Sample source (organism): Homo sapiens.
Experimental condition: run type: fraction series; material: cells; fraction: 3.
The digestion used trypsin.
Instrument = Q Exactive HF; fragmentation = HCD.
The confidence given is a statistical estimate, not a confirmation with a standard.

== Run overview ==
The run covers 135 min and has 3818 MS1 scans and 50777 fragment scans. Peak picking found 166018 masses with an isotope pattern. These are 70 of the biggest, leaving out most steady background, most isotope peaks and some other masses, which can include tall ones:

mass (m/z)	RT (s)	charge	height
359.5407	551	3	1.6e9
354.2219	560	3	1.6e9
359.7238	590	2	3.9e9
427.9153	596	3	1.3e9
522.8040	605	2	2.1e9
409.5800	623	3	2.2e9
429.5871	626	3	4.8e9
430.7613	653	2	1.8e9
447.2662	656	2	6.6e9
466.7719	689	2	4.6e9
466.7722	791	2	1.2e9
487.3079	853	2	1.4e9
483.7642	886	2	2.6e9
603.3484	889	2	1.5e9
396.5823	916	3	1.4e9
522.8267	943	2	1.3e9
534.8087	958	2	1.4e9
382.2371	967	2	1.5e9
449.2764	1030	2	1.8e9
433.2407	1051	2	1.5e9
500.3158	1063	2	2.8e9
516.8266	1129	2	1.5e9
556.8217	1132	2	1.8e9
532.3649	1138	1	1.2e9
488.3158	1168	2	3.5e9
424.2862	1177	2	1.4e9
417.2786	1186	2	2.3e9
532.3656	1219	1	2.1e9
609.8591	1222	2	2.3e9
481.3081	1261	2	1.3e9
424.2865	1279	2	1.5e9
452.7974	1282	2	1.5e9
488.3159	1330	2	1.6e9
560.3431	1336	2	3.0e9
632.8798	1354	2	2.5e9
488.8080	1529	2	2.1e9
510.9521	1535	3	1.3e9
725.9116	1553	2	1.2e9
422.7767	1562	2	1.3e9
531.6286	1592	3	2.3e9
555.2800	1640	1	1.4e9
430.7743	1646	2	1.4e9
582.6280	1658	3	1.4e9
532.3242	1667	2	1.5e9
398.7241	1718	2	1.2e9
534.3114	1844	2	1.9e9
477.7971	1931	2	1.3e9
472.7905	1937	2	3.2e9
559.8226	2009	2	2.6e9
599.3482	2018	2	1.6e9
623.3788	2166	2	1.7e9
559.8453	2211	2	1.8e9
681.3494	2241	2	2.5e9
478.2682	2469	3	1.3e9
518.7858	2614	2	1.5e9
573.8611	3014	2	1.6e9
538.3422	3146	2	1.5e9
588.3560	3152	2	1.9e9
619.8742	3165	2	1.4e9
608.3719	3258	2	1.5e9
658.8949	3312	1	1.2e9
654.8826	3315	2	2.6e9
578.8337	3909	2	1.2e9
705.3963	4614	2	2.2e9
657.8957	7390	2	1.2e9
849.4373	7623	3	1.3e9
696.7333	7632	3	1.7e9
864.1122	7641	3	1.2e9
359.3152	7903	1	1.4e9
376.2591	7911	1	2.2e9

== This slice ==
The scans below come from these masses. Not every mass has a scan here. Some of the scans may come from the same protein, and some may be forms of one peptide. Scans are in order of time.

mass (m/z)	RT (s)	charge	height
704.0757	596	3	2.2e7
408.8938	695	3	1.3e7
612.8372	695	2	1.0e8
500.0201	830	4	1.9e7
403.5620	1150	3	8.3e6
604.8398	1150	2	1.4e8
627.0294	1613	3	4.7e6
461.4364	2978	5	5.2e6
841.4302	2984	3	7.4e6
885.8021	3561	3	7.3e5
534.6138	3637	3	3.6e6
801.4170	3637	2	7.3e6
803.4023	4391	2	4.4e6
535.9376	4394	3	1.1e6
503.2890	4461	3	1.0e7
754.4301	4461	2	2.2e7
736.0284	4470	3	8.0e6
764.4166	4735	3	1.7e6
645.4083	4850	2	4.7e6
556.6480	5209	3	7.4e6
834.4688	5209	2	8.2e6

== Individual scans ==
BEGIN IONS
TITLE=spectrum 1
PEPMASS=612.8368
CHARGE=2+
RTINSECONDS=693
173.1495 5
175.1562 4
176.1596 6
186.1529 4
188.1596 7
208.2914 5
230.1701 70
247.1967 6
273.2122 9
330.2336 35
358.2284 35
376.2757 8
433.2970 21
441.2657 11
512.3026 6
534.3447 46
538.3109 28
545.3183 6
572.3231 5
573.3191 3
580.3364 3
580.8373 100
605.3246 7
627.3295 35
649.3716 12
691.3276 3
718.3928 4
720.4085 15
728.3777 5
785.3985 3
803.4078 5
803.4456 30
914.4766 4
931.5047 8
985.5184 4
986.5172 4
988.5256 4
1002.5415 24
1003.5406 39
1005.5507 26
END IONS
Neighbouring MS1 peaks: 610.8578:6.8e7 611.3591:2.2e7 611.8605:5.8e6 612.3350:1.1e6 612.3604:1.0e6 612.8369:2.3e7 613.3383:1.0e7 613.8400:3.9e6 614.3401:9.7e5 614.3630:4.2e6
Proposed peptide: [TMT6plex]-QM[Oxidation]ADTGK[TMT6plex] [99%]
Annotation: cleaved tag (230.1701); a1 (330.2336); b1 (358.2284); y1 (376.2757); y2 (433.2970); b2-CH4SO (441.2657); b3-CH4SO (512.3026); y3 (534.3447); prec-CH4SO++ (580.8373); b4-CH4SO (627.3295); y4 (649.3716); b4 (691.3276); y5 (720.4085); b5-CH4SO (728.3777); b6-CH4SO (785.3985); y6-CH4SO (803.4456)

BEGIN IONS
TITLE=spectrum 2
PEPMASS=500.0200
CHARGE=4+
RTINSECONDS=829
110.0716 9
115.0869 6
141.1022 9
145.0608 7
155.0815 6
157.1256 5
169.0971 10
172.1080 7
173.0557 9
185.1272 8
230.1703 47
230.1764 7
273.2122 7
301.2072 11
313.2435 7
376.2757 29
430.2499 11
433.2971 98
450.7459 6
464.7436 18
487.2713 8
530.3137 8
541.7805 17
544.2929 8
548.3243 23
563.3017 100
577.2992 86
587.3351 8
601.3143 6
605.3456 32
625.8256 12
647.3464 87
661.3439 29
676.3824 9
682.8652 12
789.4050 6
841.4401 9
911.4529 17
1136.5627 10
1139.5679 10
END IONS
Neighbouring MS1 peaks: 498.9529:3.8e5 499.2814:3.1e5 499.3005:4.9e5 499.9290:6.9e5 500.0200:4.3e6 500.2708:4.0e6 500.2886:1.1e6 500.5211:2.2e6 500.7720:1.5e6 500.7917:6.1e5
Proposed peptide: [TMT6plex]-AEGGGGGGRPGAPAAGDGK[TMT6plex] [99%]
Annotation: internal-AP-CO (141.1022); internal-GD-CO (145.0608); internal-PG (155.0815); internal-AP (169.0971); internal-GD (173.0557); cleaved tag (230.1703); a1 (273.2122); b1 (301.2072); y1 (376.2757); b2 (430.2499); y2 (433.2971); b9++ (464.7436); b3 (487.2713); y3-H2O (530.3137); b11++ (541.7805); b4 (544.2929); y3 (548.3243); b12++ (577.2992); y4-H2O (587.3351); b5 (601.3143); y4 (605.3456); b13++ (625.8256); b14++ (661.3439); y5 (676.3824); b9-NH3 (911.4529); b12-NH3 (1136.5627)

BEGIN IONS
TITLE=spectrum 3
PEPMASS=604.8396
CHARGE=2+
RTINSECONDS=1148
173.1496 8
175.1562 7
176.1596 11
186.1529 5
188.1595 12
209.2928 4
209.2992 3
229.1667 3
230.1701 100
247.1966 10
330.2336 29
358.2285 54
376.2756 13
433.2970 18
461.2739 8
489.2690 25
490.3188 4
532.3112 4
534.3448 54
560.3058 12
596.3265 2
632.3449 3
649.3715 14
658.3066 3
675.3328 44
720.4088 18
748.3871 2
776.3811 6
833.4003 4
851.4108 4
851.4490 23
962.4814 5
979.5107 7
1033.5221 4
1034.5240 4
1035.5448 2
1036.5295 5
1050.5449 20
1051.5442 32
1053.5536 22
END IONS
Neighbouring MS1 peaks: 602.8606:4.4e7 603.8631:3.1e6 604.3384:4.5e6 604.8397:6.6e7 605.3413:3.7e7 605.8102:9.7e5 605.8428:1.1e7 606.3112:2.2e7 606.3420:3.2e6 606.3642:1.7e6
Compared with scan 1, this peptide measures about 15.99 Da lighter. The peaks in common include that scan's b1, y1, y2, y3, y4 and y5. Moved by the same mass: that scan's b4 to 675.3328.
Proposed peptide: [TMT6plex]-QMADTGK[TMT6plex] [99%]
Annotation: cleaved tag (230.1701); a1 (330.2336); b1 (358.2285); y1 (376.2756); y2 (433.2970); a2 (461.2739); b2 (489.2690); a3 (532.3112); y3 (534.3448); b3 (560.3058); prec-NH3++ (596.3265); y4-NH3 (632.3449); y4 (649.3715); b4-NH3 (658.3066); b4 (675.3328); y5 (720.4088); a5 (748.3871); b5 (776.3811); b6 (833.4003); y6 (851.4490)

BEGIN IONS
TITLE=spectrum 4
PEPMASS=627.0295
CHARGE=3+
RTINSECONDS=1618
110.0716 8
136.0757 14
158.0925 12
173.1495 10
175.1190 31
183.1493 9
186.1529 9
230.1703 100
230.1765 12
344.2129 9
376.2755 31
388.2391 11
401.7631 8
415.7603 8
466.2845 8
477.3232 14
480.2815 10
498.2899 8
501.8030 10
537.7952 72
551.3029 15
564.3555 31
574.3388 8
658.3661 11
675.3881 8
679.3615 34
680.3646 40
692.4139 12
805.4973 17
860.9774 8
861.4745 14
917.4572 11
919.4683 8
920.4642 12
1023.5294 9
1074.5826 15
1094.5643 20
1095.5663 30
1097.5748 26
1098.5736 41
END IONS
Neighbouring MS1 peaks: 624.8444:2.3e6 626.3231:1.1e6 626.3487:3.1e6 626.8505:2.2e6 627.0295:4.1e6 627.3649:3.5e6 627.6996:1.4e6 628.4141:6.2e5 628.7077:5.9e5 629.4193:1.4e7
Proposed peptide: [TMT6plex]-NK[TMT6plex]EEDLQSTK[TMT6plex] [99%]
Annotation: cleaved tag (230.1703); b1 (344.2129); y1 (376.2755); b3++ (415.7603); y2 (477.3232); b4++ (480.2815); b5++ (537.7952); y3 (564.3555); b7++ (658.3661); y4-NH3 (675.3881); y4 (692.4139); y5 (805.4973); b5 (1074.5826)

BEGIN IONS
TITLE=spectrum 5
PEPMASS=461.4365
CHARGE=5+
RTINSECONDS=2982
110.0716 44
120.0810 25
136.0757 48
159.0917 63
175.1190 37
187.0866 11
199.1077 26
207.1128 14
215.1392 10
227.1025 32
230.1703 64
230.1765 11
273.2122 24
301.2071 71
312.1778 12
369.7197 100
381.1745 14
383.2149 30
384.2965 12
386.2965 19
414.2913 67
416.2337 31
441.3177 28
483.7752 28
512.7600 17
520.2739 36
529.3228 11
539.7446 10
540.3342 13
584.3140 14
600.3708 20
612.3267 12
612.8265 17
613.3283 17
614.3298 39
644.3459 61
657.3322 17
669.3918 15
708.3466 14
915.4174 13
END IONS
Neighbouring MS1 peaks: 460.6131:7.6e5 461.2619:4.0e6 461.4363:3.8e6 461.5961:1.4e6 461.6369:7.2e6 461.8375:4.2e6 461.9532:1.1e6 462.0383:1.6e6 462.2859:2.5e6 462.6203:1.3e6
Proposed peptide: [TMT6plex]-AIWSQPELAYEEHHAHR [99%]
Annotation: imm H (110.0716); imm Y (136.0757); imm W (159.0917); y1 (175.1190); internal-PE-CO (199.1077); internal-PE (227.1025); cleaved tag (230.1703); a1 (273.2122); b1 (301.2071); y2 (312.1778); y3 (383.2149); a2 (386.2965); b2 (414.2913); y4 (520.2739); y8++ (539.7446); b3 (600.3708); y5 (657.3322); b4-H2O (669.3918); y7 (915.4174)

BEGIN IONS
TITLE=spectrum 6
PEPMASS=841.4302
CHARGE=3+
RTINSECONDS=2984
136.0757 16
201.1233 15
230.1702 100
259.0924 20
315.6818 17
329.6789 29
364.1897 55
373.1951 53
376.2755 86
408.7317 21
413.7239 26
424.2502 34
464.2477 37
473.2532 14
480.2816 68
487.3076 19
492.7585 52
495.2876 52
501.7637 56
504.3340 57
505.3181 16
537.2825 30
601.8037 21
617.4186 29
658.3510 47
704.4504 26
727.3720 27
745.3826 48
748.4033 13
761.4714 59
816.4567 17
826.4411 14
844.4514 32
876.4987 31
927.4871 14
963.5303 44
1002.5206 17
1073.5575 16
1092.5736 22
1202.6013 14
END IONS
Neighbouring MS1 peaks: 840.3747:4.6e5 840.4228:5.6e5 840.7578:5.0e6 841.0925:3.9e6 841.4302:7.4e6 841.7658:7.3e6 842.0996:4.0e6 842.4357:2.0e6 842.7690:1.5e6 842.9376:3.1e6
Proposed peptide: [TMT6plex]-GHAYSVTGAEEVESN[Deamidated]GSLQK[TMT6plex] [99%]
Annotation: imm Y (136.0757); internal-VT (201.1233); cleaved tag (230.1702); internal-EE (259.0924); b4++ (329.6789); b5-H2O++ (364.1897); b5++ (373.1951); y1 (376.2755); b6-H2O++ (413.7239); b2 (424.2502); b7-H2O++ (464.2477); b7++ (473.2532); y2-NH3 (487.3076); b8-H2O++ (492.7585); b3 (495.2876); b8++ (501.7637); y2 (504.3340); b9++ (537.2825); b10++ (601.8037); y3 (617.4186); b4 (658.3510); y4 (704.4504); b5-H2O (727.3720); b5 (745.3826); y5 (761.4714); a6 (816.4567); b6-H2O (826.4411); b6 (844.4514); y6 (876.4987); b7-H2O (927.4871); y7 (963.5303); b8 (1002.5206); b9 (1073.5575); y8 (1092.5736); b10 (1202.6013)

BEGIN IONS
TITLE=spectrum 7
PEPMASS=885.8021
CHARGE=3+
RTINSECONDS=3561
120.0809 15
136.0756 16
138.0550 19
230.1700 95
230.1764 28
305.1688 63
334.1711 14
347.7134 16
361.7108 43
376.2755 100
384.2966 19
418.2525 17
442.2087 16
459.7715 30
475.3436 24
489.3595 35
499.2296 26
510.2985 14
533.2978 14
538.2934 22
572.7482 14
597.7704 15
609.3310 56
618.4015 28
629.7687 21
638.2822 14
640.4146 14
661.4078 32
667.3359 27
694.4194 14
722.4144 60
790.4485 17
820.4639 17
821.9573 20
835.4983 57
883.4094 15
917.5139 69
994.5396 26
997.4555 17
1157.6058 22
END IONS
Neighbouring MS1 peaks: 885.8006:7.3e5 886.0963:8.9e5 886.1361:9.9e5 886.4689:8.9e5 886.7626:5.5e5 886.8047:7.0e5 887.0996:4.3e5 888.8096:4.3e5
Proposed peptide: [TMT6plex]-HNQIITEETGSAVEPSDEIK[TMT6plex] [90%]
Annotation: cleaved tag (230.1700); b3++ (305.1688); b4++ (361.7108); y1 (376.2755); b5++ (418.2525); b6-H2O++ (459.7715); y2 (489.3595); b7++ (533.2978); b3 (609.3310); y3 (618.4015); a4 (694.4194); b4 (722.4144); y5 (820.4639); b5 (835.4983); y6 (917.5139)

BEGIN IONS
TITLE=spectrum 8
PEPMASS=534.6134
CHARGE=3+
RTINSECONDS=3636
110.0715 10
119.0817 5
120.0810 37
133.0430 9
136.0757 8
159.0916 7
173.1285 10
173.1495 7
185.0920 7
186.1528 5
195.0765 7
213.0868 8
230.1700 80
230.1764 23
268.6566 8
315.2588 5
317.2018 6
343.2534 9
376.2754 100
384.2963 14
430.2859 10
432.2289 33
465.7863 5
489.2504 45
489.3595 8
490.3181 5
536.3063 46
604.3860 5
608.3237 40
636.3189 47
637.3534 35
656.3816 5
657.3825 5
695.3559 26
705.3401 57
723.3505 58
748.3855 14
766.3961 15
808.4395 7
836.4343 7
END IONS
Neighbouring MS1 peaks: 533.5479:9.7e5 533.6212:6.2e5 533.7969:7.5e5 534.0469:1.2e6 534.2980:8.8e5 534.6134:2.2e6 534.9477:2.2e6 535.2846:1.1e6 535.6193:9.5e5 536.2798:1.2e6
Proposed peptide: [TMT6plex]-SDGFSIETC[Carbamidomethyl]K[TMT6plex] [99%]
Annotation: imm F (120.0810); imm C(cam) (133.0430); cleaved tag (230.1700); y2++ (268.6566); b1 (317.2018); y1 (376.2754); b2 (432.2289); b3 (489.2504); y2 (536.3063); a4 (608.3237); b4 (636.3189); y3 (637.3534); a5 (695.3559); b5-H2O (705.3401); b5 (723.3505); y4-H2O (748.3855); y4 (766.3961); a6 (808.4395); b6 (836.4343)

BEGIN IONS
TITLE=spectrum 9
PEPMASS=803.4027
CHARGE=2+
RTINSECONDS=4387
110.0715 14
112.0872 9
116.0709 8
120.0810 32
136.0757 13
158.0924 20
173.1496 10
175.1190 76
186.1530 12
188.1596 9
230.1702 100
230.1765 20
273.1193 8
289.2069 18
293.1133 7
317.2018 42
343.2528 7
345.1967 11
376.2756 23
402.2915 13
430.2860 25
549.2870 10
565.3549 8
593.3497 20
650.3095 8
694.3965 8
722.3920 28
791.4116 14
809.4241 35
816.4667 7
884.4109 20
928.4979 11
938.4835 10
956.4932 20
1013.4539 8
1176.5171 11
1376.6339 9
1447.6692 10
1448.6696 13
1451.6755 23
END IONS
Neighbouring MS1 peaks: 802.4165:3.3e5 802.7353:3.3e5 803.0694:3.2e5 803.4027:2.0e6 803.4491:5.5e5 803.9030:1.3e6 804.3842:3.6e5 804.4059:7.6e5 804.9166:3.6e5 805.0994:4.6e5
Proposed peptide: [TMT6plex]-SLYESFVSSSDR [99%]
Annotation: imm R-NH3 (112.0872); imm F (120.0810); imm Y (136.0757); y1-NH3 (158.0924); y1 (175.1190); cleaved tag (230.1702); y2-NH3 (273.1193); a1 (289.2069); internal-YE (293.1133); b1 (317.2018); a2 (402.2915); b2 (430.2860); a3 (565.3549); b3 (593.3497); y6 (650.3095); a4 (694.3965); b4 (722.3920); b5-H2O (791.4116); b5 (809.4241); y8 (884.4109); a6 (928.4979); b6-H2O (938.4835); b6 (956.4932); y9 (1013.4539); y10 (1176.5171)

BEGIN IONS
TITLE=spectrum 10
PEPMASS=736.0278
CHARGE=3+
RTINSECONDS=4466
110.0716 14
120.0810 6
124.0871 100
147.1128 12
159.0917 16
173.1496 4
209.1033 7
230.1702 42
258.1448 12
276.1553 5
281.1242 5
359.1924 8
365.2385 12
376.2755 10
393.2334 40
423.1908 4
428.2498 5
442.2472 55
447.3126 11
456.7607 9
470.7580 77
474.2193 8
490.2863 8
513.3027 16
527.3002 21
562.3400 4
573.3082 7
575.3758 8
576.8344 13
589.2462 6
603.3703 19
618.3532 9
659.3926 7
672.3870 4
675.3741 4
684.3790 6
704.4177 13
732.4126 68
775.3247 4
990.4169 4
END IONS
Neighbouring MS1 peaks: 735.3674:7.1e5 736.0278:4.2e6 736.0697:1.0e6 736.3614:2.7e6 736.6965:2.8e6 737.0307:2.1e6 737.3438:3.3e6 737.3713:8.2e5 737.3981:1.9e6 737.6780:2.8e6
Proposed peptide: no peptide assigned

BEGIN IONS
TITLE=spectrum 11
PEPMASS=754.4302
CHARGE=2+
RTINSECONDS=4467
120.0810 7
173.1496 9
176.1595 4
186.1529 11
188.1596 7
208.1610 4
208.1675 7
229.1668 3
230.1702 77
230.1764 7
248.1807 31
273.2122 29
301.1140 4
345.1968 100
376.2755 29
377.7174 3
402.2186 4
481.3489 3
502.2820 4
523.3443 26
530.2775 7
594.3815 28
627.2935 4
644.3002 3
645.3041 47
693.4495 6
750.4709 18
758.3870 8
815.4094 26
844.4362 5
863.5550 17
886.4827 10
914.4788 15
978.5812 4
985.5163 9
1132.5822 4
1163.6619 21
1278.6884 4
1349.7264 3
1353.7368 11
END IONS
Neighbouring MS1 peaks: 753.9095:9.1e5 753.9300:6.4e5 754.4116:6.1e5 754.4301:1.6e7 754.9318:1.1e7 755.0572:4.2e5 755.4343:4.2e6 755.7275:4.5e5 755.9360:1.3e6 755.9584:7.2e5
Proposed peptide: [TMT6plex]-N[Deamidated]GQDLGVAFK[TMT6plex] [99%]
Annotation: imm F (120.0810); cleaved tag (230.1702); internal-GQD (301.1140); b1 (345.1968); y1 (376.2755); b2 (402.2186); a3 (502.2820); y2 (523.3443); b3 (530.2775); y3 (594.3815); b4-H2O (627.2935); b4 (645.3041); y4 (693.4495); y5 (750.4709); b5 (758.3870); b6 (815.4094); y6 (863.5550); a7 (886.4827); b7 (914.4788); y7 (978.5812); b8 (985.5163); b9 (1132.5822); y9 (1163.6619)

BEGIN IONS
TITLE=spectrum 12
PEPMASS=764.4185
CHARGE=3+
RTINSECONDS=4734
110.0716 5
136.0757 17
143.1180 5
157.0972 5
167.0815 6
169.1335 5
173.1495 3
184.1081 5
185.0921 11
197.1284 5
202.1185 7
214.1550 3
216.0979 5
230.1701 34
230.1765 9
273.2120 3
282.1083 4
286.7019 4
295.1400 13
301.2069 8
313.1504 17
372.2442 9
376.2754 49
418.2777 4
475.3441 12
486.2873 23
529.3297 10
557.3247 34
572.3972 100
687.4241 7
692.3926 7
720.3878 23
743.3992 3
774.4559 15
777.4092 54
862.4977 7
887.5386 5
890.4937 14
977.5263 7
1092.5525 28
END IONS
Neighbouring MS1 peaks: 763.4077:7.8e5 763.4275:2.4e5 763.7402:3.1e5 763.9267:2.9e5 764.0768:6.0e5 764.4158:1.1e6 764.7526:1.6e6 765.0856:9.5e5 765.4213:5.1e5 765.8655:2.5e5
Proposed peptide: [TMT6plex]-AANAYGISDPSQISDPVK[TMT6plex] [99%]
Annotation: imm Y (136.0757); internal-PS-CO (157.0972); internal-PS-H2O (167.0815); internal-PV-CO (169.1335); internal-PS (185.0921); internal-PV (197.1284); internal-SQ (216.0979); cleaved tag (230.1701); a1 (273.2120); y3++ (286.7019); internal-PSQ-H2O (295.1400); b1 (301.2069); internal-PSQ (313.1504); b2 (372.2442); y1 (376.2754); y2 (475.3441); b3 (486.2873); a4 (529.3297); b4 (557.3247); y3 (572.3972); y4 (687.4241); a5 (692.3926); b5 (720.3878); y5 (774.4559); b6 (777.4092); a7 (862.4977); y6 (887.5386); b7 (890.4937); b8 (977.5263); b9 (1092.5525)

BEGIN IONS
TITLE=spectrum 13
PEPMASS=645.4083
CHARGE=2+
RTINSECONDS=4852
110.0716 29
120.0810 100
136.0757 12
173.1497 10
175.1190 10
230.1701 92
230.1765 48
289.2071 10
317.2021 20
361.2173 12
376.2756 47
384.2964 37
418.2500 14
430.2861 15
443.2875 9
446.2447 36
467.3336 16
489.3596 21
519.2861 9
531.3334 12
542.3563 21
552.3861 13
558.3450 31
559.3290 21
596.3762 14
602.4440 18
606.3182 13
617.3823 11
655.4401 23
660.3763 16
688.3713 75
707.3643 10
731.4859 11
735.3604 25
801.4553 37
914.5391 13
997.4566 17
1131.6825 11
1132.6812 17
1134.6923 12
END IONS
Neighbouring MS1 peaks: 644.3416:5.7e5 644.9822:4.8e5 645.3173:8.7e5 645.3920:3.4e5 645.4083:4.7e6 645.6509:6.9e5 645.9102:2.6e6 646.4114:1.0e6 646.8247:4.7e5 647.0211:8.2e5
Proposed peptide: [TMT6plex]-SELELLK[TMT6plex] [90%]; alternatively [TMT6plex]-SELEILK[TMT6plex] [5%]
Annotation (first sequence): cleaved tag (230.1701); a1 (289.2071); b1 (317.2021); y1 (376.2756); a2 (418.2500); b2 (446.2447); y2 (489.3596); a3 (531.3334); b3 (559.3290); y3 (602.4440); a4 (660.3763); b4 (688.3713); y4 (731.4859); b5 (801.4553); b6 (914.5391)

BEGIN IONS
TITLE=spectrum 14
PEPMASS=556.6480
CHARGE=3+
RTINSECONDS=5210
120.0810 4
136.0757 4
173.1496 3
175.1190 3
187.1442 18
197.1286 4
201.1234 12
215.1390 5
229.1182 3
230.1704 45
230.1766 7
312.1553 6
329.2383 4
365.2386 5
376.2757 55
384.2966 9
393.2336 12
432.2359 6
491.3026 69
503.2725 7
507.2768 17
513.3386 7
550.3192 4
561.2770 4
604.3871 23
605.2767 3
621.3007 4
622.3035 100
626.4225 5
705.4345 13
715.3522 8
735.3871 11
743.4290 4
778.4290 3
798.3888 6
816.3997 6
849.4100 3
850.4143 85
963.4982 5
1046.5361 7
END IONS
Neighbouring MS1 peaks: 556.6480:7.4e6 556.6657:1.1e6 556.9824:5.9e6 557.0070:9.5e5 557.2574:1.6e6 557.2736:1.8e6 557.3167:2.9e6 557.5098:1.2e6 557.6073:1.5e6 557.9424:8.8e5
Proposed peptide: [TMT6plex]-YNDIDLTIDK[TMT6plex] [99%]
Annotation: imm Y (136.0757); internal-LT-CO (187.1442); internal-LT-H2O (197.1286); internal-DI-CO (201.1234); internal-LT (215.1390); internal-DI (229.1182); cleaved tag (230.1704); a1 (365.2386); y1 (376.2757); b1 (393.2336); y2 (491.3026); b2 (507.2768); y3 (604.3871); b3-NH3 (605.2767); b3 (622.3035); y4 (705.4345); b4 (735.3871); b5 (850.4143); b6 (963.4982); b7-H2O (1046.5361)

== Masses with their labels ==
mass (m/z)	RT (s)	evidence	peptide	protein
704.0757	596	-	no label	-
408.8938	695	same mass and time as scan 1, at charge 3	[TMT6plex]-QM[Oxidation]ADTGK[TMT6plex]	HNRNPU
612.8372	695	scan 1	[TMT6plex]-QM[Oxidation]ADTGK[TMT6plex]	HNRNPU
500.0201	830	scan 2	[TMT6plex]-AEGGGGGGRPGAPAAGDGK[TMT6plex]	HNRNPU
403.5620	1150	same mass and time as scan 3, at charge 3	[TMT6plex]-QMADTGK[TMT6plex]	HNRNPU
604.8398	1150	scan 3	[TMT6plex]-QMADTGK[TMT6plex]	HNRNPU
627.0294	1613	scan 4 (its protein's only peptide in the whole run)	[TMT6plex]-NK[TMT6plex]EEDLQSTK[TMT6plex]	ERLEC1 (rests on one peptide)
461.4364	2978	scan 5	[TMT6plex]-AIWSQPELAYEEHHAHR	PM20D2
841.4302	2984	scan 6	[TMT6plex]-GHAYSVTGAEEVESN[Deamidated]GSLQK[TMT6plex]	CAPN2
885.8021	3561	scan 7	[TMT6plex]-HNQIITEETGSAVEPSDEIK[TMT6plex]	DENND4C
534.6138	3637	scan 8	[TMT6plex]-SDGFSIETC[Carbamidomethyl]K[TMT6plex]	CAPN2
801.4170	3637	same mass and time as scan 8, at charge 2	[TMT6plex]-SDGFSIETC[Carbamidomethyl]K[TMT6plex]	CAPN2
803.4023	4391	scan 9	[TMT6plex]-SLYESFVSSSDR	NELFE
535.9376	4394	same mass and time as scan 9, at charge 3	[TMT6plex]-SLYESFVSSSDR	NELFE
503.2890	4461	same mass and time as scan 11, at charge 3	[TMT6plex]-N[Deamidated]GQDLGVAFK[TMT6plex]	HNRNPU
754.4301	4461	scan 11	[TMT6plex]-N[Deamidated]GQDLGVAFK[TMT6plex]	HNRNPU
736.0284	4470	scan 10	no label	-
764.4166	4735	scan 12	[TMT6plex]-AANAYGISDPSQISDPVK[TMT6plex]	ROBO1
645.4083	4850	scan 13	[TMT6plex]-SELELLK[TMT6plex]	PM20D2 (or a close relative)
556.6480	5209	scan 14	[TMT6plex]-YNDIDLTIDK[TMT6plex]	GCLC
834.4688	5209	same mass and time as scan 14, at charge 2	[TMT6plex]-YNDIDLTIDK[TMT6plex]	GCLC

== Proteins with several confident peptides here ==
- Scans 1, 2, 3 and 11: 3 peptides of Heterogeneous nuclear ribonucleoprotein U (HNRNPU, Q00839). These scans cover residues 216-234, 424-433 and 545-551 of its 825 residues.
- Scans 5 and 13: 2 peptides of Xaa-Arg dipeptidase (PM20D2, Q8IYS1). These scans cover residues 18-24 and 44-60 of its 436 residues. 1 of the peptides could also come from a close relative.
- Scans 6 and 8: 2 peptides of Calpain-2 catalytic subunit (CAPN2, P17655). These scans cover residues 261-280 and 569-578 of its 700 residues.